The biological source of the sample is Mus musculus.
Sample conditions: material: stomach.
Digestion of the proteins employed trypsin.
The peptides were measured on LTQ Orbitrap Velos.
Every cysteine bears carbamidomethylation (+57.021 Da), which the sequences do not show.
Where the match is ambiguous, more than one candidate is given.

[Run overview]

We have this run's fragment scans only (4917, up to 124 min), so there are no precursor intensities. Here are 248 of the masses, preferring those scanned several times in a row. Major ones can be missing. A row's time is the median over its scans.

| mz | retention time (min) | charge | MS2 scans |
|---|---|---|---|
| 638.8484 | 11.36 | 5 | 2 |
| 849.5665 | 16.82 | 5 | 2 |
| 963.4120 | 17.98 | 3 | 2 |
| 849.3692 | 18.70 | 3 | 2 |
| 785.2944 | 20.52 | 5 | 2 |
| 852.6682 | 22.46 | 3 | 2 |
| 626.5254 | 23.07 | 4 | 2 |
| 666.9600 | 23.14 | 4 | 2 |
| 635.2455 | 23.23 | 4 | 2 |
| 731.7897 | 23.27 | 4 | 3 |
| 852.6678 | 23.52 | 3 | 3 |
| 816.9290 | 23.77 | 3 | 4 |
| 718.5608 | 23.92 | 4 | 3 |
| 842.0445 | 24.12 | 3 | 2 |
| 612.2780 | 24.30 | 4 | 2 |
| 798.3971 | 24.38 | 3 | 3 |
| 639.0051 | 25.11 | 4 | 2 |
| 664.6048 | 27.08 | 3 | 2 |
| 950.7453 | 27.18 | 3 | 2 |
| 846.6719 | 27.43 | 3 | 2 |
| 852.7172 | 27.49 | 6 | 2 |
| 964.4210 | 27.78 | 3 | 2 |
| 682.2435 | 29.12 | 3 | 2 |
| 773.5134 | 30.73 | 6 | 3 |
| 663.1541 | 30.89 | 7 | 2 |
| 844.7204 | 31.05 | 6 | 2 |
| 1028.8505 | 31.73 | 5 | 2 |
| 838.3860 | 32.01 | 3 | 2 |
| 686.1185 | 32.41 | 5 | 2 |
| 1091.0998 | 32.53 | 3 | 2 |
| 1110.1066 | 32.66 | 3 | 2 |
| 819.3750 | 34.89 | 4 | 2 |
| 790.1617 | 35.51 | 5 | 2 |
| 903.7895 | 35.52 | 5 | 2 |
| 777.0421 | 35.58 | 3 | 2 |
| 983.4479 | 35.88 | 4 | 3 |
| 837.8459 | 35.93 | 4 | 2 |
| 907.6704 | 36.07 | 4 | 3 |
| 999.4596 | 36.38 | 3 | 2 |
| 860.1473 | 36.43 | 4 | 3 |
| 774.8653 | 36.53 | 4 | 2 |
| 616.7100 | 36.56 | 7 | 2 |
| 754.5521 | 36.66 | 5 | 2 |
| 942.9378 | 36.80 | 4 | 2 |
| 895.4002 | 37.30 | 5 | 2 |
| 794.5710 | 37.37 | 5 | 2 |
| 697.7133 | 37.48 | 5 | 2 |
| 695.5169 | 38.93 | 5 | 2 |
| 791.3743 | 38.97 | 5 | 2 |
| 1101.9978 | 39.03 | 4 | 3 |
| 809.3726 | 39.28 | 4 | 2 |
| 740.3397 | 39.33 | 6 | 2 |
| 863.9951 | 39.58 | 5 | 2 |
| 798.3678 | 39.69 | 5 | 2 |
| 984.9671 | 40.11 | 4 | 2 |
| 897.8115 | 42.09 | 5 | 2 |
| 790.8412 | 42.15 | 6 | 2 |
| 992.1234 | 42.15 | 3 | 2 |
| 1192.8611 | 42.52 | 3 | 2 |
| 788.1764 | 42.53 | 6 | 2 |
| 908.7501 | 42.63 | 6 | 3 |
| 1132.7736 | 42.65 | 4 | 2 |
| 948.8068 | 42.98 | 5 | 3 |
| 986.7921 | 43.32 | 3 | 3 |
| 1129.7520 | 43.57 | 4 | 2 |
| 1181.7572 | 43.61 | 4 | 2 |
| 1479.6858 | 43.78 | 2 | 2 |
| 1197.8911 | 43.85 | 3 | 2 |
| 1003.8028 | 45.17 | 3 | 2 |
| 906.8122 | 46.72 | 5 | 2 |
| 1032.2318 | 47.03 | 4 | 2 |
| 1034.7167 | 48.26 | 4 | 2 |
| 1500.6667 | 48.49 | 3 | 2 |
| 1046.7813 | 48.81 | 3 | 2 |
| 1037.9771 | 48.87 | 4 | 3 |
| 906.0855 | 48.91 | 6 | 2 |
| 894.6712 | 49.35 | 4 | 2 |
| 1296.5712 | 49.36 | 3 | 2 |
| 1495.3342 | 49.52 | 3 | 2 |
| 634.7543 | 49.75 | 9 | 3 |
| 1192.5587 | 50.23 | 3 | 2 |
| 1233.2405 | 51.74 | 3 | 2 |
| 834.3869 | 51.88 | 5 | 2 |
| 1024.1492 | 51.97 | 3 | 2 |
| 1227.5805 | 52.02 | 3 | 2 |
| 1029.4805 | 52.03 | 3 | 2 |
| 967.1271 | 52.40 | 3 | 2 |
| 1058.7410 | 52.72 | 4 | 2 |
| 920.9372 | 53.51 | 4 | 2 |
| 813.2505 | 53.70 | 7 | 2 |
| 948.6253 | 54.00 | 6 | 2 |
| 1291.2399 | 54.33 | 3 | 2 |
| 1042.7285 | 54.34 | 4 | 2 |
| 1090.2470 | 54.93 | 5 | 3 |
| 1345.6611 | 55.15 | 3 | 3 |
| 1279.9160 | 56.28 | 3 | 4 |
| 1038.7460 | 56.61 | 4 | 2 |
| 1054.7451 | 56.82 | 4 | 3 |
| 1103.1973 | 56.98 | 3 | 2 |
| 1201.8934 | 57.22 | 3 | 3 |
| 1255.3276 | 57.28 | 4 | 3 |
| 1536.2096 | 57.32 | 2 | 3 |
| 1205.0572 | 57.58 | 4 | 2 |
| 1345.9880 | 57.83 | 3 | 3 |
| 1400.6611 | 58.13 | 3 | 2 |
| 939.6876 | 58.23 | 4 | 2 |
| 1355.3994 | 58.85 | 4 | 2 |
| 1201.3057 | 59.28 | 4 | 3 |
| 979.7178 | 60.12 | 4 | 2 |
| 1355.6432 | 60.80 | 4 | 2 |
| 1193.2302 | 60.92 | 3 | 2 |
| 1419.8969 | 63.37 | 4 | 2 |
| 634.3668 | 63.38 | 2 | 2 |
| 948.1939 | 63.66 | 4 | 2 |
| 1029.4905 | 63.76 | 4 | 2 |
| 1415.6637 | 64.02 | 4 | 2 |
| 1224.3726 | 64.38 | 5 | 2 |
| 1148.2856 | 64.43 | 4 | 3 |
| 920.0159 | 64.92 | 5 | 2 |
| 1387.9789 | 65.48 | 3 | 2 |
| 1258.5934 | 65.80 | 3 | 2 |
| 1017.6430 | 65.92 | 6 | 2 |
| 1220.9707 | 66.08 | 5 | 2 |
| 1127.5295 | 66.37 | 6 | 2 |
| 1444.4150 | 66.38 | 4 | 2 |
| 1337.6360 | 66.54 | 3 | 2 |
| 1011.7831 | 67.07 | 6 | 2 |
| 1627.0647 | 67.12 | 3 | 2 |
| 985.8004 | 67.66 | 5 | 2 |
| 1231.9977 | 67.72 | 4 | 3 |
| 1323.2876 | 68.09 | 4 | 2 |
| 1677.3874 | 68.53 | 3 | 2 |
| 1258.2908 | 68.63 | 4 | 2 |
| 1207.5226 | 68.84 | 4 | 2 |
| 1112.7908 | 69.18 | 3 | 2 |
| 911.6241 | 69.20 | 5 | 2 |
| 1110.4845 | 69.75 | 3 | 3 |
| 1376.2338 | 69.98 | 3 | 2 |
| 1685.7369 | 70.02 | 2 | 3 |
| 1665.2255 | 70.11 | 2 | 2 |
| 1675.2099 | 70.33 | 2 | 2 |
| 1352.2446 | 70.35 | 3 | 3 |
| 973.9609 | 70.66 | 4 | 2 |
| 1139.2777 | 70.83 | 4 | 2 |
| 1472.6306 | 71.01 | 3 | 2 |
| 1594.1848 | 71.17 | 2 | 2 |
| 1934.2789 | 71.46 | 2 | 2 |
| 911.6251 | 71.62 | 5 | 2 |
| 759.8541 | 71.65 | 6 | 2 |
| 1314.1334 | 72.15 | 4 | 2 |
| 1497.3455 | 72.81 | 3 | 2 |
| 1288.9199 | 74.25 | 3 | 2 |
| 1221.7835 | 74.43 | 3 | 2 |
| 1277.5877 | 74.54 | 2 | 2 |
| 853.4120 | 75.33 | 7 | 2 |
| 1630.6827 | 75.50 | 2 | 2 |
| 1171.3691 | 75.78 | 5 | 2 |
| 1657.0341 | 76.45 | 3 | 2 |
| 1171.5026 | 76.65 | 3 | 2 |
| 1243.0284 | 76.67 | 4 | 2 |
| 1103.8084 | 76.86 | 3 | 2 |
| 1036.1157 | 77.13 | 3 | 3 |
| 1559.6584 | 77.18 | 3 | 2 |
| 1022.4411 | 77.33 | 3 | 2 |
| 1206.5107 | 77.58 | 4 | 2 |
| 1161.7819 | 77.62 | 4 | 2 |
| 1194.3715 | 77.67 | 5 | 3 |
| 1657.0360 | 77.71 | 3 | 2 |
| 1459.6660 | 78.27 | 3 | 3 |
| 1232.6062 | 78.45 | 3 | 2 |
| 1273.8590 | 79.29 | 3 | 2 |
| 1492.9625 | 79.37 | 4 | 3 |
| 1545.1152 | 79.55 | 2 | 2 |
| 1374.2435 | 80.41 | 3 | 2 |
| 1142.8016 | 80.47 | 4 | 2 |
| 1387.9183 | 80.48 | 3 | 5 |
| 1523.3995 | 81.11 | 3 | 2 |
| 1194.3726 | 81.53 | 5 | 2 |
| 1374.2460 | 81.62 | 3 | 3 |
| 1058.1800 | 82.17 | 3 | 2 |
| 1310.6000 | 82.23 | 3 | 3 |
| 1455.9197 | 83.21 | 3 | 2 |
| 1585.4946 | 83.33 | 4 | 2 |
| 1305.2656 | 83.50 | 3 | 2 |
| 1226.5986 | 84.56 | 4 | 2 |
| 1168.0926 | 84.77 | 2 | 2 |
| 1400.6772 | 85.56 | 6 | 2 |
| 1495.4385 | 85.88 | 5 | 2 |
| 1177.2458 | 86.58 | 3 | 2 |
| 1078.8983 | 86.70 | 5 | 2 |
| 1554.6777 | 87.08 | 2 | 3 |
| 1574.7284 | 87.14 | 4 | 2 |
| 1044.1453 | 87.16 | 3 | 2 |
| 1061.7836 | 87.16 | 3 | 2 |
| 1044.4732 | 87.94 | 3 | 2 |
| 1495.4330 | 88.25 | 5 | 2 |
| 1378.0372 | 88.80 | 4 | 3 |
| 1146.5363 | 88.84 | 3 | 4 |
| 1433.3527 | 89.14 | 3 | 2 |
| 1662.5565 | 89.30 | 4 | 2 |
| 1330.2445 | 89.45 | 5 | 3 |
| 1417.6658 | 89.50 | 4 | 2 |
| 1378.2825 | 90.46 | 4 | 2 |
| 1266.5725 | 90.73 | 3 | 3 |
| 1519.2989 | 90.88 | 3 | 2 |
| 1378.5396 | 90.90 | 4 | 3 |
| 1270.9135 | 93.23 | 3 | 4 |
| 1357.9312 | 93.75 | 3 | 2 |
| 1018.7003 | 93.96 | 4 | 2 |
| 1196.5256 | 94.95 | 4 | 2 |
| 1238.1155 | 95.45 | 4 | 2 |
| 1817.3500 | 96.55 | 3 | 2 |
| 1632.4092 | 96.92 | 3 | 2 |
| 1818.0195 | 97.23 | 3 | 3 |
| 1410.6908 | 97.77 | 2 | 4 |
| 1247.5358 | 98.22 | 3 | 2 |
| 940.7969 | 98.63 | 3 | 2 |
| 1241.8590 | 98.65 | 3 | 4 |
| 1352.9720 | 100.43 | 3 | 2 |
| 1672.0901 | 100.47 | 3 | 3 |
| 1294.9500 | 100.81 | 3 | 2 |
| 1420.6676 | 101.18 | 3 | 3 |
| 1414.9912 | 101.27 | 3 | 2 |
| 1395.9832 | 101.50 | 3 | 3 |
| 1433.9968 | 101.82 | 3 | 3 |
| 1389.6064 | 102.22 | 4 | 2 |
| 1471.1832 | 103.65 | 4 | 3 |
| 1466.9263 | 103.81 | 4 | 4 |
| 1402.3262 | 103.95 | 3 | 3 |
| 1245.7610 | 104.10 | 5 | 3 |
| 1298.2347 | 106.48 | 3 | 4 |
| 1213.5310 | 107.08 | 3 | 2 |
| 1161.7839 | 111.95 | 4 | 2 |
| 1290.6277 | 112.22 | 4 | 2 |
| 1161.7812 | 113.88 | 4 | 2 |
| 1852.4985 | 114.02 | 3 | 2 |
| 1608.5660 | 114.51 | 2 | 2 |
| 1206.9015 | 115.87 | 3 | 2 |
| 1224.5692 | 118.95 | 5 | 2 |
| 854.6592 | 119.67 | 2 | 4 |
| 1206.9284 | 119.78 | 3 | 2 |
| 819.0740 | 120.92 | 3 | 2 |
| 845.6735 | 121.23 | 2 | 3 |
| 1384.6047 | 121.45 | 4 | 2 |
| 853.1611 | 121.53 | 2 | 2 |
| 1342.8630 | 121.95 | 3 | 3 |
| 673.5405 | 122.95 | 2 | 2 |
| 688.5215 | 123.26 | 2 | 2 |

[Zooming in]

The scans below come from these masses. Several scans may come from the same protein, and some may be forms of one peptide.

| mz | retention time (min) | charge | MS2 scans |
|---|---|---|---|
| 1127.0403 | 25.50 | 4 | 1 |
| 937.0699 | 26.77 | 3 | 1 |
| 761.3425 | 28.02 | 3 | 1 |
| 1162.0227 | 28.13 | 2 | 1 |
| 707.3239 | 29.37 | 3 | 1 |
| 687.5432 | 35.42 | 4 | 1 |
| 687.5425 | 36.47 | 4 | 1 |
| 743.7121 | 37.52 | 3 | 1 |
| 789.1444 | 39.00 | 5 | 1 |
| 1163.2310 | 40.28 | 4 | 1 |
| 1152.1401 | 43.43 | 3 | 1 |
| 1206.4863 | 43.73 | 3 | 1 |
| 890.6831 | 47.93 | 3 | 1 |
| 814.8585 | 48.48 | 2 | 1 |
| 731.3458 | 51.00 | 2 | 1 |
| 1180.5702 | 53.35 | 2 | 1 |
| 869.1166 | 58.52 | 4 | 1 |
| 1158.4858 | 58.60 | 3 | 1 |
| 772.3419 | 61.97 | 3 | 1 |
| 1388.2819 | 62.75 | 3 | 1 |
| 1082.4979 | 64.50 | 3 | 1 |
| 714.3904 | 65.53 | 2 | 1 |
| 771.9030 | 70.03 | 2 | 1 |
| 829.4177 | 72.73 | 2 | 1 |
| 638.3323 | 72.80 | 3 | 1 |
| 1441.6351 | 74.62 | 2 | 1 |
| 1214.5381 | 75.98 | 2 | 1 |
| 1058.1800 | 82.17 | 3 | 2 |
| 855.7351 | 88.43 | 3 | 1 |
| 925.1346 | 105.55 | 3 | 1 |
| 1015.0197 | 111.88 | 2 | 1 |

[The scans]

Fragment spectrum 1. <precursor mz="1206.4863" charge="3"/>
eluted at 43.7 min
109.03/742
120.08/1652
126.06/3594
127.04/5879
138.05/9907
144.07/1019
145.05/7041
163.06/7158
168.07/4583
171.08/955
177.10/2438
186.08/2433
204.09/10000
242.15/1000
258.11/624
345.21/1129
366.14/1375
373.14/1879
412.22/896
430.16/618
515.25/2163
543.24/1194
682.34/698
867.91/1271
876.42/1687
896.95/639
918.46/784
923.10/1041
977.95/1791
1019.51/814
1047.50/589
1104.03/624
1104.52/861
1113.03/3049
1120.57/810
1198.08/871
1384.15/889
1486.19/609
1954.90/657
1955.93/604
Annotation: 345.21 y3 +PTK, 682.34 y6 +YSS, 918.46 y8 +HV, 1019.51 y9 +T, 1120.57 y10 +T, 138.05 oxonium HexNAc fragment, 144.07 oxonium HexNAc fragment, 168.07 oxonium HexNAc-2H2O, 186.08 oxonium HexNAc-H2O, 204.09 oxonium HexNAc, 366.14 oxonium HexHexNAc, 876.42 Y0++, 977.95 Y1++, 1954.90 Y1
Ranking:
#1 TETN[+1864.6342]WTTHVYSSPTK as its M+1 isotope (90%)
Source protein: Mucin-2 (Muc5ac, E9QAQ8)

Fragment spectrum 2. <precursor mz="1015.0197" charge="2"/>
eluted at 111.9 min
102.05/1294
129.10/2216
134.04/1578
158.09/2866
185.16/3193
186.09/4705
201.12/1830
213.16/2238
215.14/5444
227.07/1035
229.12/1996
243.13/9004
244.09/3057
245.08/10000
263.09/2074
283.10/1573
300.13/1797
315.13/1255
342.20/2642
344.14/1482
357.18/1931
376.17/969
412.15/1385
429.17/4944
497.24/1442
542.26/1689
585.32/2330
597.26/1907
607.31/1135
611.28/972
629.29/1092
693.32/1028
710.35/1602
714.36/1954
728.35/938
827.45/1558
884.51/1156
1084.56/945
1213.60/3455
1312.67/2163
Annotation: 134.04 y1 +D, 263.09 y2 +E, 376.17 y3 +L, 186.09 b2 +NA, 300.13 b3 +N, 429.17 b4 +E, 542.26 b5 +L, 629.29 b6 +S, 728.35 b7 +V, 1084.56 b10 +LKD, 1213.60 b11 +E, 607.31 b11++, 1312.67 b12 +V, 827.45 b15++ +LEV, 245.08 y2-H2O, 283.10 b3-NH3, 412.15 b4-NH3, 611.28 b6-H2O, 710.35 b7-H2O, 158.09 a2, 185.16 int VL-CO, 201.12 int LS, 213.16 int VL, 215.14 int EL-CO, 229.12 int EV, 243.13 int EL, 244.09 int NE, 315.13 int ANE, 342.20 int EVL, 344.14 int DEV, 357.18 int NEL, 102.05 imm(E)
Ranking:
#1 NANELSVLKDEVLEVLED (99%)
Source protein: Epidermal growth factor receptor kinase substrate 8-like protein 2 (Eps8l2, Q99K30)

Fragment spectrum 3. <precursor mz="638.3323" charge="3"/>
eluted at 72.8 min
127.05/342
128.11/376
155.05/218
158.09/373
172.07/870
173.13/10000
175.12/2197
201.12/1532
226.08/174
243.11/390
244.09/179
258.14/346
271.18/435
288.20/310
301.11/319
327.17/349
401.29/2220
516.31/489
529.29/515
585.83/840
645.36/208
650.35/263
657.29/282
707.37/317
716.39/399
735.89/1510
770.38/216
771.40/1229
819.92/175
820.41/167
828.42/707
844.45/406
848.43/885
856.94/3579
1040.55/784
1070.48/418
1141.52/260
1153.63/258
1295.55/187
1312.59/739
Annotation: 175.12 y1 +R, 288.20 y2 +I, 401.29 y3 +I, 516.31 y4 +D, 645.36 y5 +E, 716.39 y6 +A, 844.45 y7 +Q, 529.29 y9++ +GR, 585.83 y10++ +I, 650.35 y11++ +E, 707.37 y12++ +N, 735.89 y13++ +G, 771.40 y14++ +A, 828.42 y15++ +N, 856.94 y16++ +G, 201.12 b2 +SL, 258.14 b3 +G, 158.09 y1-NH3, 271.18 y2-NH3, 1040.55 y9-NH3, 1153.63 y10-NH3, 819.92 y15-NH3++, 848.43 y16-NH3++, 173.13 a2, 172.07 int GN, 226.08 int NE-H2O, 243.11 int GNA, 244.09 int NE, 301.11 int GNE
Ranking:
#1 SLGNAGNEIGRQAEDIIR (99%)
Source protein: Dermokine (Dmkn, Q6P253)

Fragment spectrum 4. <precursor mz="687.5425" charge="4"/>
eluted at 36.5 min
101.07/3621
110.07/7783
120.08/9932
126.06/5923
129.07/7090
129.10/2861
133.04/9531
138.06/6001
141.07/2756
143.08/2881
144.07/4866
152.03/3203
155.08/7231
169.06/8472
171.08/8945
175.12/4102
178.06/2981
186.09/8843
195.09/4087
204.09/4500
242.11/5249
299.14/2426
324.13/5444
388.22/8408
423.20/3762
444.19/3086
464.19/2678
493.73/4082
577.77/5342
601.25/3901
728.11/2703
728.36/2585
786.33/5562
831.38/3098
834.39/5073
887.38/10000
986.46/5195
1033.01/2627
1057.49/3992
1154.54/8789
Annotation: 175.12 y1 +R, 464.19 y3 +CE, 601.25 y4 +H, 786.33 y6 +GQ, 887.38 y7 +T, 444.19 y7++, 1057.49 y9 +GI, 1154.54 y10 +P, 577.77 y10++, 186.09 b2 +GQ, 831.38 b7, 169.06 b2-NH3, 101.07 imm(Q), 110.07 imm(H), 133.04 imm(C(cam))
Ranking:
#1 GQCDIRTGQCECQPGITGQHCER (90%)
Source protein: Laminin subunit gamma-1 (Lamc1, P02468)

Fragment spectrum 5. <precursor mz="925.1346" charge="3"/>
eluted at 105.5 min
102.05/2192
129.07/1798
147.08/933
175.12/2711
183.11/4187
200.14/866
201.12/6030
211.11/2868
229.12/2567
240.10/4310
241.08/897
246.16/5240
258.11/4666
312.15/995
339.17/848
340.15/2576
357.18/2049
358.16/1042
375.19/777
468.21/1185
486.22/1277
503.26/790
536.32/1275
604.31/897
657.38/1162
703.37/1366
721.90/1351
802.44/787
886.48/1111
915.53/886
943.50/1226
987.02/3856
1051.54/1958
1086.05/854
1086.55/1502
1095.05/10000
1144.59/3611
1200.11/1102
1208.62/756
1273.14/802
Annotation: 175.12 y1 +R, 246.16 y2 +A, 503.26 y5 +GAE, 604.31 y6 +T, 703.37 y7 +V, 802.44 y8 +V, 915.53 y9 +L, 536.32 y10++ +R, 657.38 y12++ +LE, 721.90 y13++ +E, 886.48 y16++ +SIE, 943.50 y17++ +N, 987.02 y18++ +S, 1051.54 y19++ +E, 1095.05 y20++ +S, 1144.59 y21++ +V, 1208.62 y22++ +Q, 1273.14 y23++ +E, 229.12 b2 +EV, 358.16 b3 +E, 486.22 b4 +Q, 1200.11 b22++, 1086.05 y20-H2O++, 1086.55 y20-NH3++, 211.11 b2-H2O, 340.15 b3-H2O, 468.21 b4-H2O, 102.05 a1, 201.12 a2, 129.07 int GA, 240.10 int EQ-H2O, 258.11 int EQ, 339.17 int VEQ-H2O, 357.18 int VEQ
Ranking:
#1 EVEQVSESNSIEELERLVVTGAEAR (99%)
Source protein: STE20-like serine/threonine-protein kinase (Slk, O54988)

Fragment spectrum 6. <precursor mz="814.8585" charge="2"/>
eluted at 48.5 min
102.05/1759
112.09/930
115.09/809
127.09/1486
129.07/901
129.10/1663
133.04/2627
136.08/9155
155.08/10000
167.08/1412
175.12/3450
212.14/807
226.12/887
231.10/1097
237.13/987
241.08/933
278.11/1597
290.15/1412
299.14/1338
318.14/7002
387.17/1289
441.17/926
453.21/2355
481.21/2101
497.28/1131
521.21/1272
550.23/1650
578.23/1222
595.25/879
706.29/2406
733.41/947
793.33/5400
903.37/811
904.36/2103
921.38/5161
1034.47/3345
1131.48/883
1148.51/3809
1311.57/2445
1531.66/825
Annotation: 175.12 y1 +R, 521.21 y4 +GCE, 706.29 y6 +GQ, 793.33 y7 +S, 921.38 y8 +Q, 1034.47 y9 +L, 1148.51 y10 +N, 1311.57 y11 +Y, 1531.66 y13 +GY, 155.08 b2 +PG, 318.14 b3 +Y, 481.21 b4 +Y, 595.25 b5 +N, 903.37 y8-H2O, 904.36 y8-NH3, 1131.48 y10-NH3, 578.23 b5-NH3, 127.09 a2, 290.15 a3, 453.21 a4, 278.11 int YN, 441.17 int YYN, 102.05 imm(E), 112.09 imm(R-NH3), 133.04 imm(C(cam)), 136.08 imm(Y)
Ranking:
#1 PGYYNLQSGQGCER (99%)
Source protein: Laminin subunit gamma-1 (Lamc1, P02468)

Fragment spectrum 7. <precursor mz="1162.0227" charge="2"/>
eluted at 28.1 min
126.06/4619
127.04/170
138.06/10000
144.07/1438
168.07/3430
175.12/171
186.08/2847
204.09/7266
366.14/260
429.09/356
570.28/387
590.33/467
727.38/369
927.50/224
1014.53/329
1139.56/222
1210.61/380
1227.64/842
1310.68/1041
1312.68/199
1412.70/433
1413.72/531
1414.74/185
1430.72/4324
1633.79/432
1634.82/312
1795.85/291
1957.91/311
Annotation: 175.12 y1 +R, 590.33 y5, 727.38 y6 +H, 927.50 y8 +SL, 1014.53 y9 +S, 138.06 oxonium HexNAc fragment, 144.07 oxonium HexNAc fragment, 168.07 oxonium HexNAc-2H2O, 186.08 oxonium HexNAc-H2O, 204.09 oxonium HexNAc, 366.14 oxonium HexHexNAc, 1227.64 Y0, 1430.72 Y1, 1633.79 Y2, 1795.85 Y3, 1957.91 Y4
Ranking:
#1 VN[+1095.3966]SSLHSQISR (90%)
Source protein: Laminin subunit gamma-1 (Lamc1, P02468)

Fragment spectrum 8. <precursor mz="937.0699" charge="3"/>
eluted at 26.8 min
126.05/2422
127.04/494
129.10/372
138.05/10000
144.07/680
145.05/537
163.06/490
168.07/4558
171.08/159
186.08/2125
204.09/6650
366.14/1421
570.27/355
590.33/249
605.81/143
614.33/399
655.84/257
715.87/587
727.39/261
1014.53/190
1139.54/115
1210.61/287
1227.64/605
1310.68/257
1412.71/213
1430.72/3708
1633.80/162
Annotation: 590.33 y5, 727.39 y6 +H, 1014.53 y9 +SSL, 138.05 oxonium HexNAc fragment, 144.07 oxonium HexNAc fragment, 168.07 oxonium HexNAc-2H2O, 186.08 oxonium HexNAc-H2O, 204.09 oxonium HexNAc, 366.14 oxonium HexHexNAc, 614.33 Y0++, 715.87 Y1++, 1227.64 Y0, 1430.72 Y1, 1633.80 Y2
Ranking:
#1 VN[+1581.5551]SSLHSQISR (90%)
Source protein: Laminin subunit gamma-1 (Lamc1, P02468)

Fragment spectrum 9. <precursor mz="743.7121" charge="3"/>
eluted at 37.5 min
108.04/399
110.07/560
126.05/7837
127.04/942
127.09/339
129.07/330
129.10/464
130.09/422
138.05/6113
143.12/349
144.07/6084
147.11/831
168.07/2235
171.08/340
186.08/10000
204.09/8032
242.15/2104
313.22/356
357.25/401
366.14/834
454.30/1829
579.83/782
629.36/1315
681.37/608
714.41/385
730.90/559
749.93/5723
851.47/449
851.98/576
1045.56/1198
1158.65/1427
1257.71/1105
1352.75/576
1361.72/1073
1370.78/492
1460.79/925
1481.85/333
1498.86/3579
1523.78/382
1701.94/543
Annotation: 147.11 y1 +K, 357.25 y3 +PL, 454.30 y4 +P, 1158.65 y11, 579.83 y11++, 1257.71 y12 +V, 629.36 y12++, 714.41 y14++ +GI, 129.07 b2 +AG, 242.15 b3 +I, 1045.56 b11, 1352.75 b14 +PPL, 129.10 y1-H2O, 130.09 y1-NH3, 138.05 oxonium HexNAc fragment, 144.07 oxonium HexNAc fragment, 168.07 oxonium HexNAc-2H2O, 186.08 oxonium HexNAc-H2O, 204.09 oxonium HexNAc, 366.14 oxonium HexHexNAc, 749.93 Y0++, 851.47 Y1++, 1498.86 Y0, 1701.94 Y1, 851.98 Y1++ iso1
Ranking:
#1 AGIVSSSRVTSPPLK plus O-linked sugar of composition HexNAc2Hex2 (+730.264 Da), site not determined (90%)
Source protein: ABI family member 3 binding protein (Abi3bp, A0A338P6S8)

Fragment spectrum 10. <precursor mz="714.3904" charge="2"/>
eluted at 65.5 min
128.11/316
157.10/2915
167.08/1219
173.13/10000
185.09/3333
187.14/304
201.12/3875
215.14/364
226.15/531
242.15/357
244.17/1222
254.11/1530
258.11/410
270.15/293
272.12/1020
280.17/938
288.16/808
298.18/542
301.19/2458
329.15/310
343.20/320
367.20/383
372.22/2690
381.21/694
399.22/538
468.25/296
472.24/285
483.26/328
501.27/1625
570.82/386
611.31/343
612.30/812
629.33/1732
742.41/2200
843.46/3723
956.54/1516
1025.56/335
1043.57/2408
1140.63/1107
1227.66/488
Annotation: 244.17 y2 +PK, 301.19 y3 +G, 372.22 y4 +A, 501.27 y5 +E, 629.33 y6 +Q, 742.41 y7 +L, 843.46 y8 +T, 956.54 y9 +L, 1043.57 y10 +S, 1140.63 y11 +P, 570.82 y11++, 1227.66 y12 +S, 201.12 b2 +SI, 288.16 b3 +S, 472.24 b5 +PS, 226.15 y2-H2O, 483.26 y5-H2O, 611.31 y6-H2O, 612.30 y6-NH3, 1025.56 y10-H2O, 270.15 b3-H2O, 367.20 b4-H2O, 173.13 a2, 157.10 int SP-CO, 167.08 int SP-H2O, 185.09 int SP, 187.14 int LT-CO, 215.14 int LT, 242.15 int LQ, 254.11 int SPS-H2O, 258.11 int QE, 272.12 int SPS, 280.17 int ISP-H2O, 298.18 int ISP, 329.15 int QEA, 343.20 int TLQ, 399.22 int PSLT
Ranking:
#1 SISPSLTLQEAGPK (99%)
Source protein: Mucin-2 (Muc5ac, E9QAQ8)

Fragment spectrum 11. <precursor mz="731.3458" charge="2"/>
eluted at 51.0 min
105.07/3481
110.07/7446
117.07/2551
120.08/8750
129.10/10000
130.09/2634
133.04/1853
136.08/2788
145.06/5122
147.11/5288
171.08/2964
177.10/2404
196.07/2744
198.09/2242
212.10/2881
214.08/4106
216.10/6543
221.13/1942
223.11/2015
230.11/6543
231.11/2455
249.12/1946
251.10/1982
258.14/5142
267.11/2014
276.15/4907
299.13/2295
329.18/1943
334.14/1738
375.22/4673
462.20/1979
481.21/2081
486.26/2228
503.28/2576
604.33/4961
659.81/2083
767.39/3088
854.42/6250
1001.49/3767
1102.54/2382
Annotation: 147.11 y1 +K, 276.15 y2 +E, 375.22 y3 +V, 503.28 y4 +Q, 604.33 y5 +T, 767.39 y6 +Y, 854.42 y7 +S, 1001.49 y8 +F, 1102.54 y9 +T, 145.06 b2 +GS, 129.10 y1-H2O, 130.09 y1-NH3, 258.14 y2-H2O, 486.26 y4-NH3, 214.08 b3-H2O, 117.07 a2, 198.09 int SQ-H2O, 212.10 int QT-H2O, 216.10 int SQ, 221.13 int TF-CO, 223.11 int SY-CO, 230.11 int QT, 249.12 int TF, 251.10 int SY, 329.18 int TQV, 120.08 imm(F), 136.08 imm(Y)
Ranking:
#1 GSSQTFSYTQVEK (99%)
Source protein: Mucin-2 (Muc5ac, E9QAQ8)

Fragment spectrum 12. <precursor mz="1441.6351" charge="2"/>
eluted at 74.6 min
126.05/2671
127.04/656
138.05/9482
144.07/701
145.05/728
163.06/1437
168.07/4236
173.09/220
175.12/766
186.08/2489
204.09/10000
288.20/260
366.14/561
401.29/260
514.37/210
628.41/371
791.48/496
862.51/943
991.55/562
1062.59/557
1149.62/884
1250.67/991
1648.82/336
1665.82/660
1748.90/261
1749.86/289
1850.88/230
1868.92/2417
Annotation: none
Ranking: no confident match

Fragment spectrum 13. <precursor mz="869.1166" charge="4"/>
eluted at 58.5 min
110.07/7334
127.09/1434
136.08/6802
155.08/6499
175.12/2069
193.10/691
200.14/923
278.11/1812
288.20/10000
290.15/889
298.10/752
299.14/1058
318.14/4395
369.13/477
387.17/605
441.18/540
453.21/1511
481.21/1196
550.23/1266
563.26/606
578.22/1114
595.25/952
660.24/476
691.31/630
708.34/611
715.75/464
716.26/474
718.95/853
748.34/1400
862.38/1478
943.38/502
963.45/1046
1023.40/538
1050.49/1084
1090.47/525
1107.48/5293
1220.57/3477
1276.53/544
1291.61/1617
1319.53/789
Relative to scan 6, the neutral mass is about 1844.73 Da heavier. Recurring here: that scan's b2, b3, b4, b5 and y1.
Annotation: 175.12 y1 +R, 288.20 y2 +I, 563.26 y4 +CD, 691.31 y5 +Q, 748.34 y6 +G, 862.38 y7 +N, 1107.48 y10 +GST, 1220.57 y11 +L, 1291.61 y12 +A, 1319.53 y23++, 155.08 b2 +PG, 318.14 b3 +Y, 481.21 b4 +Y, 595.25 b5 +N, 708.34 b6 +L, 943.38 b16++, 1023.40 b17++ +C, 1090.47 y10-NH3, 578.22 b5-NH3, 127.09 a2, 290.15 a3, 453.21 a4, 278.11 int YN, 298.10 int CH, 369.13 int CHA, 441.18 int YYN, 110.07 imm(H), 136.08 imm(Y)
Ranking:
#1 PGYYNLQSGQGCERCDCHALGSTNGQCDIR (99%)
Source protein: Laminin subunit gamma-1 (Lamc1, P02468)

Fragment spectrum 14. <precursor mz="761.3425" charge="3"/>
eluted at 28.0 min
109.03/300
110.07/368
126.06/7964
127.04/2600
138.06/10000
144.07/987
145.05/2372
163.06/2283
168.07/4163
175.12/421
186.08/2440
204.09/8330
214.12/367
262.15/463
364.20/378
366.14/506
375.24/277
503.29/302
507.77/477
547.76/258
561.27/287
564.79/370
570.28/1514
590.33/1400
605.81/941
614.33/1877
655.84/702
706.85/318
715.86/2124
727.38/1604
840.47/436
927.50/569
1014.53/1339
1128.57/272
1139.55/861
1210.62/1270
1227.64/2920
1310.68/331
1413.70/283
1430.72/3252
Annotation: 175.12 y1 +R, 262.15 y2 +S, 375.24 y3 +I, 503.29 y4 +Q, 590.33 y5 +S, 727.38 y6 +H, 364.20 y6++, 840.47 y7 +L, 927.50 y8 +S, 1014.53 y9 +S, 507.77 y9++, 1128.57 y10 +N, 564.79 y10++, 214.12 b2 +VN, 138.06 oxonium HexNAc fragment, 144.07 oxonium HexNAc fragment, 168.07 oxonium HexNAc-2H2O, 186.08 oxonium HexNAc-H2O, 204.09 oxonium HexNAc, 366.14 oxonium HexHexNAc, 614.33 Y0++, 715.86 Y1++, 1227.64 Y0, 1430.72 Y1, 110.07 imm(H)
Ranking:
#1 VN[+1054.3700]SSLHSQISR (90%)
Source protein: Laminin subunit gamma-1 (Lamc1, P02468)

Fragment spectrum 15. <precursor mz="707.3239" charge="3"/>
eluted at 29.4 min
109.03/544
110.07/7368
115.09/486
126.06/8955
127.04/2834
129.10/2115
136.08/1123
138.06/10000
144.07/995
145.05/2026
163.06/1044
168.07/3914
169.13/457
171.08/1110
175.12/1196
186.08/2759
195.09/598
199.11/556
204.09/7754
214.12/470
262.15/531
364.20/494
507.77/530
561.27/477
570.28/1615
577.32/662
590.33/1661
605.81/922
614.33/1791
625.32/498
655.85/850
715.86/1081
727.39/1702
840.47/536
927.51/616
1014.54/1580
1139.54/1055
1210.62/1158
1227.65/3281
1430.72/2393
Annotation: 175.12 y1 +R, 262.15 y2 +S, 590.33 y5 +SQI, 727.39 y6 +H, 364.20 y6++, 840.47 y7 +L, 1014.54 y9 +SS, 507.77 y9++, 214.12 b2 +VN, 138.06 oxonium HexNAc fragment, 144.07 oxonium HexNAc fragment, 168.07 oxonium HexNAc-2H2O, 186.08 oxonium HexNAc-H2O, 204.09 oxonium HexNAc, 614.33 Y0++, 715.86 Y1++, 1227.65 Y0, 1430.72 Y1, 110.07 imm(H)
Ranking:
#1 VN[+892.3172]SSLHSQISR (90%)
Source protein: Laminin subunit gamma-1 (Lamc1, P02468)

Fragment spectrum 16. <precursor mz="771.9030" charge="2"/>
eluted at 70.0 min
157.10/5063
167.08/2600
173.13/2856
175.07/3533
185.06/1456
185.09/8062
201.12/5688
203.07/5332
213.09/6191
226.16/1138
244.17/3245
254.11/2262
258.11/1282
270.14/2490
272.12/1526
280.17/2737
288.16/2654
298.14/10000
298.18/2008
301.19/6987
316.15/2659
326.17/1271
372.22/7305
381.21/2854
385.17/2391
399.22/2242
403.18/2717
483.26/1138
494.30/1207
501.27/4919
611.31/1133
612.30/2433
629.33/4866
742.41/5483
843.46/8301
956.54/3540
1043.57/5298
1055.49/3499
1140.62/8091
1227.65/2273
Relative to scan 10, the neutral mass is about 115.03 Da heavier. The peaks in common include scan 10's y5, y6, y7, y8, y9, y10, y11 and y12. Shifted by that mass: scan 10's b2 to 316.15 (b3 here), b3 to 403.18 (b4 here).
Annotation: 244.17 y2 +PK, 301.19 y3 +G, 372.22 y4 +A, 501.27 y5 +E, 629.33 y6 +Q, 742.41 y7 +L, 843.46 y8 +T, 956.54 y9 +L, 1043.57 y10 +S, 1140.62 y11 +P, 1227.65 y12 +S, 203.07 b2 +DS, 316.15 b3 +I, 403.18 b4 +S, 226.16 y2-H2O, 483.26 y5-H2O, 611.31 y6-H2O, 612.30 y6-NH3, 185.06 b2-H2O, 298.14 b3-H2O, 385.17 b4-H2O, 175.07 a2, 288.16 a3, 157.10 int SP-CO, 167.08 int SP-H2O, 173.13 int SI-CO, 185.09 int SP, 201.12 int SI, 254.11 int SPS-H2O, 258.11 int QE, 272.12 int SPS, 280.17 int ISP-H2O, 298.18 int ISP, 399.22 int PSLT
Ranking:
#1 DSISPSLTLQEAGPK (99%)
Source protein: Mucin-2 (Muc5ac, E9QAQ8)

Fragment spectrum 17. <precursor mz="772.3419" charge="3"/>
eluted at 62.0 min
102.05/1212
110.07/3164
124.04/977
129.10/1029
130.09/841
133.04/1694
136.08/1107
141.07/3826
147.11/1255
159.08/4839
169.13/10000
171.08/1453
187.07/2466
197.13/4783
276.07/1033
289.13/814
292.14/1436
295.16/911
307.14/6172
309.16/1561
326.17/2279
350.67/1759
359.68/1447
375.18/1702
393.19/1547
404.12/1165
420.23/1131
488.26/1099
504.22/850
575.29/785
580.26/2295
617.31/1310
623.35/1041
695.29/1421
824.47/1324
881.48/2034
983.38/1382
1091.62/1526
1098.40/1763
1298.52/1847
Annotation: 147.11 y1 +K, 307.14 y2 +C, 420.23 y3 +I, 580.26 y4 +C, 695.29 y5 +D, 983.38 y7 +CQ, 1098.40 y8 +D, 1298.52 y10 +SI, 187.07 b2 +GE, 129.10 y1-H2O, 130.09 y1-NH3, 289.13 y2-H2O, 159.08 a2, 292.14 int PGH, 326.17 int EPV, 393.19 int PGHT, 404.12 int DCQ, 617.31 int PVEPGH, 102.05 imm(E), 110.07 imm(H), 133.04 imm(C(cam))
Ranking:
#1 GEPVEPGHTISIDCQDCICK (90%)
Source protein: Mucin-2 (Muc5ac, E9QAQ8)

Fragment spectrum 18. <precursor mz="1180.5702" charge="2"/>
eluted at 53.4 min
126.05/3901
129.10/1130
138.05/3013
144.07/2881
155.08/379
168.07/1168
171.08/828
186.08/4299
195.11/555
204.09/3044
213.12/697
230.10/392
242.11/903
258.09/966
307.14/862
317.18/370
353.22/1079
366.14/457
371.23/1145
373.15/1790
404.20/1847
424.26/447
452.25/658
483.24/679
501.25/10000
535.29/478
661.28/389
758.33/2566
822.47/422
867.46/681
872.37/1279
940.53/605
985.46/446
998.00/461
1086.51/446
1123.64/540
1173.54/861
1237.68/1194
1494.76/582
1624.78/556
Annotation: 307.14 y2 +CK, 404.20 y3 +P, 501.25 y4 +P, 661.28 y5 +C, 758.33 y6 +P, 872.37 y7 +N, 985.46 y8 +I, 1086.51 y9 +T, 1173.54 y10 +S, 1624.78 y15, 371.23 b3 +KLE, 822.47 b8, 1123.64 b11 +STI, 1237.68 b12 +N, 1494.76 b14 +PC, 129.10 y1-H2O, 483.24 y4-H2O, 353.22 b3-H2O, 138.05 oxonium HexNAc fragment, 144.07 oxonium HexNAc fragment, 168.07 oxonium HexNAc-2H2O, 186.08 oxonium HexNAc-H2O, 204.09 oxonium HexNAc, 366.14 oxonium HexHexNAc, 998.00 Y0++, 155.08 int GP, 195.11 int PP, 230.10 int PC-CO, 242.11 int PSG, 258.09 int PC, 452.25 int PSGPI
Ranking:
#1 KLEPSGPISTINPCPPCK and O-linked sugar of composition HexNAc1Hex1 (+365.132 Da), position not fixed by the fragments (90%)
Source protein: Immunoglobulin heavy constant gamma 2B (Ighg2b, P01867)

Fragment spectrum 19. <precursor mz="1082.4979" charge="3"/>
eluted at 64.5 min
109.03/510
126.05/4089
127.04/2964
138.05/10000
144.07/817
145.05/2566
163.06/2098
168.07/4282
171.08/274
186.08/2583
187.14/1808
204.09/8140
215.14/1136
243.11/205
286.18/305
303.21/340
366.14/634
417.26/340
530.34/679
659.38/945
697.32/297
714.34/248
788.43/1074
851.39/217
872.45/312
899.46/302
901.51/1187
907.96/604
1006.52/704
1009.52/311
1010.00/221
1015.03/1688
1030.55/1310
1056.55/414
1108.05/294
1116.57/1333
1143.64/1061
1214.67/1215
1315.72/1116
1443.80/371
Annotation: 303.21 y2 +RK, 417.26 y3 +N, 530.34 y4 +L, 659.38 y5 +E, 788.43 y6 +E, 901.51 y7 +I, 1030.55 y8 +E, 1143.64 y9 +L, 1214.67 y10 +A, 1315.72 y11 +T, 872.45 y15++, 907.96 y16++ +A, 215.14 b2 +TL, 286.18 b3 +A, 714.34 b7, 899.46 y16-NH3++, 697.32 b7-NH3, 187.14 a2, 138.05 oxonium HexNAc fragment, 144.07 oxonium HexNAc fragment, 168.07 oxonium HexNAc-2H2O, 186.08 oxonium HexNAc-H2O, 204.09 oxonium HexNAc, 366.14 oxonium HexHexNAc, 1015.03 Y0++, 1116.57 Y1++, 243.11 int NQ
Ranking:
#1 TLAGEN[+1216.4229]QTALEIEELNRK (90%)
Source protein: Laminin subunit gamma-1 (Lamc1, P02468)

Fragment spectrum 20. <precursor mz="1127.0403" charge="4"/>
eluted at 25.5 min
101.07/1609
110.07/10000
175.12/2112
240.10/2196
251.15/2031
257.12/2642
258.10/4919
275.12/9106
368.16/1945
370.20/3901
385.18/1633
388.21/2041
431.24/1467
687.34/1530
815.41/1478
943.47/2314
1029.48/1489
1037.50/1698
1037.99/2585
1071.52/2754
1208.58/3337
Annotation: none
Ranking: no reliable match

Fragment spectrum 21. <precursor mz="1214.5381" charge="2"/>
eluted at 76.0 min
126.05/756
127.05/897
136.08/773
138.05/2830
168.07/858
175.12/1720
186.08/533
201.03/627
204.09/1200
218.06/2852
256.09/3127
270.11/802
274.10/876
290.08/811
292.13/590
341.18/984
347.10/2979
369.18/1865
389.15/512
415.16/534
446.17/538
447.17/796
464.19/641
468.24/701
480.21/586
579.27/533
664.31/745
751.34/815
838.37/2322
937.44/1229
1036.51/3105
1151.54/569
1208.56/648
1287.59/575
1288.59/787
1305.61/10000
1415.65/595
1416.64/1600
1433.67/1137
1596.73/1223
Annotation: 175.12 y1 +R, 464.19 y3 +CE, 664.31 y5 +SL, 751.34 y6 +S, 838.37 y7 +S, 937.44 y8 +V, 1036.51 y9 +V, 1151.54 y10 +D, 1208.56 y11 +G, 1305.61 y12 +P, 1433.67 y13 +Q, 1596.73 y14 +Y, 218.06 b2 +GC, 347.10 b3 +E, 446.17 b4 +V, 447.17 y3-NH3, 1287.59 y12-H2O, 1288.59 y12-NH3, 1415.65 y13-H2O, 1416.64 y13-NH3, 256.09 int N[+0.9840]GT-H2O, 270.11 int PGD, 274.10 int N[+0.9840]GT, 290.08 int CE, 292.13 int YQ, 369.18 int PGDV, 389.15 int CEV, 468.24 int PGDVV, 136.08 imm(Y)
Ranking:
#1 GCEVN[+0.9840]GTLYQPGDVVSSSLCER (90%)
Source protein: Mucin-2 (Muc5ac, E9QAQ8)

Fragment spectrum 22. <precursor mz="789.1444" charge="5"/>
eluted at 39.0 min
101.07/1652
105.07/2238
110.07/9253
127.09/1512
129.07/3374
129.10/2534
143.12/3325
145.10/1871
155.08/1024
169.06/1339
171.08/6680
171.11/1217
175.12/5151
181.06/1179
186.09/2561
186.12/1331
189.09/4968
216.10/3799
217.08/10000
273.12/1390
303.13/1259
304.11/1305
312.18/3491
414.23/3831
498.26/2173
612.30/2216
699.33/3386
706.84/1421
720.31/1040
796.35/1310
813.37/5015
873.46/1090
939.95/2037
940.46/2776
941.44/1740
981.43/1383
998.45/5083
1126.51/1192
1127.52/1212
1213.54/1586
Annotation: 175.12 y1 +R, 312.18 y2 +H, 498.26 y3 +W, 612.30 y4 +N, 699.33 y5 +S, 813.37 y6 +N, 941.44 y7 +Q, 998.45 y8 +G, 1126.51 y9 +Q, 1213.54 y10 +S, 217.08 b2 +TD, 304.11 b3 +S, 796.35 y6-NH3, 981.43 y8-NH3, 189.09 a2, 186.09 int QG, 216.10 int SQ, 273.12 int SQG, 101.07 imm(Q), 110.07 imm(H), 1127.52 y9 iso1
Ranking:
#1 TDSQGQSFHYGQTGGHSLSSHQGQTDSQGQNSNWHR (90%)
Source protein: Repetin (Rptn, P97347)

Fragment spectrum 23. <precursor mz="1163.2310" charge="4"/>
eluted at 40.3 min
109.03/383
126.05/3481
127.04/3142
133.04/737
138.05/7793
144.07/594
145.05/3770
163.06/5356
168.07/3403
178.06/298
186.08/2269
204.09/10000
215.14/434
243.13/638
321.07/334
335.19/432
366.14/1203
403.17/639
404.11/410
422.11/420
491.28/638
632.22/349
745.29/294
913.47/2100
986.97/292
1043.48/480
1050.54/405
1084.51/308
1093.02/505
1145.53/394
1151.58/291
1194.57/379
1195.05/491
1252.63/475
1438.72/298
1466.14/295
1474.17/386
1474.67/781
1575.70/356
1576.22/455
Annotation: 335.19 y3 +STK, 491.28 y5 +GV, 913.47 y9, 1050.54 y10 +H, 1151.58 y11 +T, 1252.63 y12 +T, 1438.72 y14 +SV, 1043.48 y20++, 1093.02 y21++ +V, 243.13 b2 +IE, 403.17 b3 +C, 1084.51 y21-NH3++, 215.14 a2, 138.05 oxonium HexNAc fragment, 144.07 oxonium HexNAc fragment, 168.07 oxonium HexNAc-2H2O, 186.08 oxonium HexNAc-H2O, 204.09 oxonium HexNAc, 366.14 oxonium HexHexNAc, 1474.17 Y0++, 1575.70 Y1++, 321.07 int CC, 404.11 int CCT-H2O, 422.11 int CCT, 133.04 imm(C(cam)), 1474.67 Y0++ iso1
Ranking:
#1 IECCTVVNNCSTASVTTHPTSHGVSTK with an N-glycan of composition HexNAc2Hex8 (+1702.581 Da) (unlocalised) (90%)
Source protein: Mucin-2 (Muc5ac, E9QAQ8)

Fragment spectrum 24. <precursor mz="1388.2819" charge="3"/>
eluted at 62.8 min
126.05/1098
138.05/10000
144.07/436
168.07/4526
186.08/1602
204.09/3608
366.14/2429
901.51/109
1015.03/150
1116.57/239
Annotation: none
Ranking: unknown

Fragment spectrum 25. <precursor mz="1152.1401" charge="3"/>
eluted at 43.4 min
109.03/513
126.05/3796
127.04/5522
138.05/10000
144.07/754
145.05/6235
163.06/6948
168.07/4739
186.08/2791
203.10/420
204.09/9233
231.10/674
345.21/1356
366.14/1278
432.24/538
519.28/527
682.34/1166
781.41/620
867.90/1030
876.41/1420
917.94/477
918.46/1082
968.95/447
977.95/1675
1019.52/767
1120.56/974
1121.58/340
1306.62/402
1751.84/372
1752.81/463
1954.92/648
Annotation: 345.21 y3 +PTK, 432.24 y4 +S, 519.28 y5 +S, 682.34 y6 +Y, 781.41 y7 +V, 918.46 y8 +H, 1019.52 y9 +T, 1120.56 y10 +T, 231.10 b2 +TE, 203.10 a2, 138.05 oxonium HexNAc fragment, 144.07 oxonium HexNAc fragment, 168.07 oxonium HexNAc-2H2O, 186.08 oxonium HexNAc-H2O, 204.09 oxonium HexNAc, 366.14 oxonium HexHexNAc, 876.41 Y0++, 977.95 Y1++, 1751.84 Y0, 1954.92 Y1
Ranking:
#1 TETN[+1702.5813]WTTHVYSSPTK (90%)
Source protein: Mucin-2 (Muc5ac, E9QAQ8)

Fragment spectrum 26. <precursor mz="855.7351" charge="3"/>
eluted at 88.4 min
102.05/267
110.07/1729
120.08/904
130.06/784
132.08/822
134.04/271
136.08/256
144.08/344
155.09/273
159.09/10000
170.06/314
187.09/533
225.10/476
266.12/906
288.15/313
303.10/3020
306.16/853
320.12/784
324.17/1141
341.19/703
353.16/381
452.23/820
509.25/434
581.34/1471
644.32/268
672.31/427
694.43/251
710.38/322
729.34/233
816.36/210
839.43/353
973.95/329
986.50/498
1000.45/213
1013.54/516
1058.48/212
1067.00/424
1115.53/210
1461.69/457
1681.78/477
Annotation: 134.04 y1 +D, 320.12 y2 +W, 1013.54 y8, 324.17 b3 +VSH, 452.23 b4 +Q, 509.25 b5 +G, 672.31 b6 +Y, 729.34 b7 +G, 816.36 b8 +S, 1067.00 b19++, 306.16 b3-H2O, 1000.45 b10-H2O, 1058.48 b19-NH3++, 644.32 a6, 225.10 int SH, 266.12 int HQ, 353.16 int SHQ, 581.34 int PRVID, 694.43 int PRVIDL, 102.05 imm(E), 110.07 imm(H), 120.08 imm(F), 136.08 imm(Y), 159.09 imm(W)
Ranking:
#1 VSHQGYGSTTEFEEPRVIDLWD (90%)
Source protein: Alpha-2-macroglobulin receptor-associated protein (Lrpap1, P55302)

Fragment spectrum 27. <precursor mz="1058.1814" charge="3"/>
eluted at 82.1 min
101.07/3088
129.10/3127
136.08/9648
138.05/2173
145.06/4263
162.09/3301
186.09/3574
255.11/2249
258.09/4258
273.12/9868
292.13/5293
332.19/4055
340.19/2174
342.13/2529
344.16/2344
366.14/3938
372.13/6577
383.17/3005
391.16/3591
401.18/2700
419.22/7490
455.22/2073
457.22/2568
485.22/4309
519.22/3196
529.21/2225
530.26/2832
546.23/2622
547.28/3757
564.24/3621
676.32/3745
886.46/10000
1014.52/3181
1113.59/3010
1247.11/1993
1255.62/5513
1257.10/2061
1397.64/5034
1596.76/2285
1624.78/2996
Annotation: 332.19 y3 +GQK, 419.22 y4 +S, 547.28 y5 +Q, 676.32 y6 +E, 886.46 y8 +PL, 1014.52 y10 +GA, 1113.59 y11 +V, 1255.62 y23++, 145.06 b2 +SG, 273.12 b3 +Q, 344.16 b4 +A, 401.18 b5 +G, 564.24 b6 +Y, 129.10 y1-H2O, 530.26 y5-NH3, 1624.78 y15-NH3, 1247.11 y23-NH3++, 255.11 b3-H2O, 383.17 b5-H2O, 546.23 b6-H2O, 186.09 int GQ, 258.09 int PC, 292.13 int AGY, 340.19 int PLE, 372.13 int PCN, 485.22 int PCNI, 101.07 imm(Q), 136.08 imm(Y)
Ranking:
#1 SGQAGYVPCNILAEARQEDVGAPLEQSGQK (90%)
Source protein: Epidermal growth factor receptor kinase substrate 8-like protein 2 (Eps8l2, Q99K30)

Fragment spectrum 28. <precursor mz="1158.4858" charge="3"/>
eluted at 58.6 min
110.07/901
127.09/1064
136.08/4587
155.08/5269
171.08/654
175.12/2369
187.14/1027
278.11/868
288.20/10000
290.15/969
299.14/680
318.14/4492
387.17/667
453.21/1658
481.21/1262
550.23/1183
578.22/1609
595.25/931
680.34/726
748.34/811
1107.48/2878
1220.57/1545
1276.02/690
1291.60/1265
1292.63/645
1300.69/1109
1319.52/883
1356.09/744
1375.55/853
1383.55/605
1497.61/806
The same neutral mass as scan 13, at another charge and at about the same time. The peaks in common include scan 13's b5, y1, y2, y6, y10, y11, y12 and y23++.
Annotation: 175.12 y1 +R, 288.20 y2 +I, 748.34 y6, 1107.48 y10, 1220.57 y11 +L, 1291.60 y12 +A, 1276.02 y22++, 1319.52 y23++ +S, 1383.55 y24++ +Q, 155.08 b2 +PG, 318.14 b3 +Y, 481.21 b4 +Y, 595.25 b5 +N, 578.22 b5-NH3, 127.09 a2, 290.15 a3, 453.21 a4, 278.11 int YN, 110.07 imm(H), 136.08 imm(Y)
Ranking:
#1 PGYYNLQSGQGCERCDCHALGSTNGQCDIR (90%)
Source protein: Laminin subunit gamma-1 (Lamc1, P02468)

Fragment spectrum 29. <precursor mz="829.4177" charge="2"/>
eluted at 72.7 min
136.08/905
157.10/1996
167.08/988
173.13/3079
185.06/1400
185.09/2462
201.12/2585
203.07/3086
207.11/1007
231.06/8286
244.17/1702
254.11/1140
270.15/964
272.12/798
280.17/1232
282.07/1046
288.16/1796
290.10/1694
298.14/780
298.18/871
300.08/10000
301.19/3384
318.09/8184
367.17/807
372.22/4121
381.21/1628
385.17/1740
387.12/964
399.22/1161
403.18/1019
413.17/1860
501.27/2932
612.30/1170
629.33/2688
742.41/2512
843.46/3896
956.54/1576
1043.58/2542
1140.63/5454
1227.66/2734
Compared with scan 16, this peptide measures about 115.03 Da heavier. Recurring here: scan 16's y5, y6, y7, y8, y9, y10, y11 and y12. Shifted by that mass: scan 16's b2 to 318.09 (b3 here).
Annotation: 244.17 y2 +PK, 301.19 y3 +G, 372.22 y4 +A, 501.27 y5 +E, 629.33 y6 +Q, 742.41 y7 +L, 843.46 y8 +T, 956.54 y9 +L, 1043.58 y10 +S, 1140.63 y11 +P, 1227.66 y12 +S, 231.06 b2 +DD, 318.09 b3 +S, 612.30 y6-NH3, 300.08 b3-H2O, 413.17 b4-H2O, 203.07 a2, 290.10 a3, 157.10 int SP-CO, 167.08 int SP-H2O, 173.13 int SI-CO, 185.09 int SP, 201.12 int SI, 254.11 int SPS-H2O, 270.15 int SIS-H2O, 272.12 int SPS, 280.17 int ISP-H2O, 288.16 int SIS, 298.18 int ISP, 399.22 int PSLT, 403.18 int DSIS
Ranking:
#1 DDSISPSLTLQEAGPK (99%)
Source protein: Mucin-2 (Muc5ac, E9QAQ8)

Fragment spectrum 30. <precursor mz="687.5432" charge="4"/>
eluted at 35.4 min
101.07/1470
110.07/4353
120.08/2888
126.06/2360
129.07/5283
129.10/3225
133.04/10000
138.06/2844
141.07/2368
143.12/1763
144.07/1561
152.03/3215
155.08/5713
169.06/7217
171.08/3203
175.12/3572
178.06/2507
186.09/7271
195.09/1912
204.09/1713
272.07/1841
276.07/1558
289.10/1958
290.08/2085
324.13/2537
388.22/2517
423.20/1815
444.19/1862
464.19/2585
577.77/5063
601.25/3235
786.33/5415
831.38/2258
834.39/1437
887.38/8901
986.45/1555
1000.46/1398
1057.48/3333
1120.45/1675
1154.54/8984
Same precursor as scan 4. Recurring here: that scan's y3, y4, y6, y7, y7++, y9, y10 and y10++.
Annotation: 175.12 y1 +R, 464.19 y3 +CE, 601.25 y4 +H, 786.33 y6 +GQ, 887.38 y7 +T, 444.19 y7++, 1000.46 y8 +I, 1057.48 y9 +G, 1154.54 y10 +P, 577.77 y10++, 186.09 b2 +GQ, 831.38 b7, 169.06 b2-NH3, 155.08 int PG, 272.07 int CE-H2O, 276.07 int CD, 289.10 int QC, 290.08 int CE, 101.07 imm(Q), 110.07 imm(H), 133.04 imm(C(cam))
Ranking:
#1 GQCDIRTGQCECQPGITGQHCER (90%)
Source protein: Laminin subunit gamma-1 (Lamc1, P02468)

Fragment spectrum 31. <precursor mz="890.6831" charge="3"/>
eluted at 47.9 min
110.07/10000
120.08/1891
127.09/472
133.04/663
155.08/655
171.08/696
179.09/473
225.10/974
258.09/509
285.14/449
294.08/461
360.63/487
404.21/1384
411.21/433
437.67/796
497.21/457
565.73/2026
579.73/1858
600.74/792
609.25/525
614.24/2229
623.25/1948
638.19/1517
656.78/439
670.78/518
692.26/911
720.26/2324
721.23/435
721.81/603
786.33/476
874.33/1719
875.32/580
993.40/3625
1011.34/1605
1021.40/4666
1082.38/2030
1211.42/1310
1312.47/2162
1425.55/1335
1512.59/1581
Annotation: 294.08 y2 +CD, 638.19 y5 +PCS, 1011.34 y8 +GCR, 1082.38 y9 +A, 1211.42 y10 +E, 1312.47 y11 +T, 1425.55 y12 +L, 1512.59 y13 +S, 720.26 b5, 360.63 b5++, 874.33 b7 +PG, 437.67 b7++, 1021.40 b8 +F, 579.73 b9++ +H, 623.25 b10++ +S, 614.24 b10-H2O++, 670.78 b11-H2O++, 133.04 a1, 692.26 a5, 993.40 a8, 127.09 int PG-CO, 155.08 int PG, 225.10 int HS, 258.09 int PC, 285.14 int FH, 110.07 imm(H), 120.08 imm(F)
Ranking:
#1 CDRCQPGFHSLTEAGCRPCSCD (99%)
Source protein: Laminin subunit gamma-1 (Lamc1, P02468)

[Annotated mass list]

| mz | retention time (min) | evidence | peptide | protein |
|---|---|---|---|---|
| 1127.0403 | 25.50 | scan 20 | unknown | - |
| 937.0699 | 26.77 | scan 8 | VN[+1581.5551]SSLHSQISR | Lamc1 |
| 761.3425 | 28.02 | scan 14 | VN[+1054.3700]SSLHSQISR | Lamc1 |
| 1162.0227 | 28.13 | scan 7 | VN[+1095.3966]SSLHSQISR | Lamc1 |
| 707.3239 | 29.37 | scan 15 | VN[+892.3172]SSLHSQISR | Lamc1 |
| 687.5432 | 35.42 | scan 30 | GQCDIRTGQCECQPGITGQHCER | Lamc1 |
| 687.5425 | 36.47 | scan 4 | GQCDIRTGQCECQPGITGQHCER | Lamc1 |
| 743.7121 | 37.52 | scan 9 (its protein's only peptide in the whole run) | AGIVSSSRVTSPPLK with O-linked sugar of composition HexNAc2Hex2 (+730.264 Da) (unlocalised) | Abi3bp (rests on one peptide) |
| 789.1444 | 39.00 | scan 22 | TDSQGQSFHYGQTGGHSLSSHQGQTDSQGQNSNWHR | Rptn |
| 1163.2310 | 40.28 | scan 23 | IECCTVVNNCSTASVTTHPTSHGVSTK, carrying an N-glycan of composition HexNAc2Hex8 (+1702.581 Da) at an undetermined site | Muc5ac |
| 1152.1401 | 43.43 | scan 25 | TETN[+1702.5813]WTTHVYSSPTK | Muc5ac |
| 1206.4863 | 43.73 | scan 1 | TETN[+1864.6342]WTTHVYSSPTK as its M+1 isotope | Muc5ac |
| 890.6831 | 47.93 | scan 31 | CDRCQPGFHSLTEAGCRPCSCD | Lamc1 |
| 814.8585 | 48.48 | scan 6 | PGYYNLQSGQGCER | Lamc1 |
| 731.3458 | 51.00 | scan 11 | GSSQTFSYTQVEK | Muc5ac |
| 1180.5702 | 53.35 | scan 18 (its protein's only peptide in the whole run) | KLEPSGPISTINPCPPCK with O-linked sugar of composition HexNAc1Hex1 (+365.132 Da) (unlocalised) | Ighg2b (rests on one peptide) |
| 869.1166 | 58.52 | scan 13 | PGYYNLQSGQGCERCDCHALGSTNGQCDIR | Lamc1 |
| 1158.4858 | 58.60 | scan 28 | PGYYNLQSGQGCERCDCHALGSTNGQCDIR | Lamc1 |
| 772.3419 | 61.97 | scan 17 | GEPVEPGHTISIDCQDCICK | Muc5ac |
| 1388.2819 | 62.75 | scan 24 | unknown | - |
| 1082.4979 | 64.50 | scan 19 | TLAGEN[+1216.4229]QTALEIEELNRK | Lamc1 |
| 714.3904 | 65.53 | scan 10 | SISPSLTLQEAGPK | Muc5ac |
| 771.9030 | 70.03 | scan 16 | DSISPSLTLQEAGPK | Muc5ac |
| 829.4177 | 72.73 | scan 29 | DDSISPSLTLQEAGPK | Muc5ac |
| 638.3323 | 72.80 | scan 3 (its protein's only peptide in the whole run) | SLGNAGNEIGRQAEDIIR | Dmkn (rests on one peptide) |
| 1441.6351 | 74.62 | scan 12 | unknown | - |
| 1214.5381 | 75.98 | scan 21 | GCEVN[+0.9840]GTLYQPGDVVSSSLCER | Muc5ac |
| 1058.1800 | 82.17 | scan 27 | SGQAGYVPCNILAEARQEDVGAPLEQSGQK | Eps8l2 |
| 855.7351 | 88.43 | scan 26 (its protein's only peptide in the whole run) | VSHQGYGSTTEFEEPRVIDLWD | Lrpap1 (rests on one peptide) |
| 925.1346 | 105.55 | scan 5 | EVEQVSESNSIEELERLVVTGAEAR | Slk |
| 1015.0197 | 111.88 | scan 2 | NANELSVLKDEVLEVLED | Eps8l2 |

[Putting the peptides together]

- Scans 1, 10, 11, 16, 17, 21, 23, 25 and 29: 8 peptides of Mucin-2 (Muc5ac, E9QAQ8). These scans cover residues 1690-1731, 3038-3053, 3085-3104, 3182-3203 and 3394-3406 of its 3455 residues.
- Scans 2 and 27: 2 peptides of Epidermal growth factor receptor kinase substrate 8-like protein 2 (Eps8l2, Q99K30). These scans cover residues 510-527 and 538-567 of its 729 residues.
- Scans 4, 6, 7, 8, 13, 14, 15, 19, 28, 30 and 31: 6 peptides of Laminin subunit gamma-1 (Lamc1, P02468). These scans cover residues 425-446, 919-965, 1104-1114 and 1216-1233 of its 1607 residues.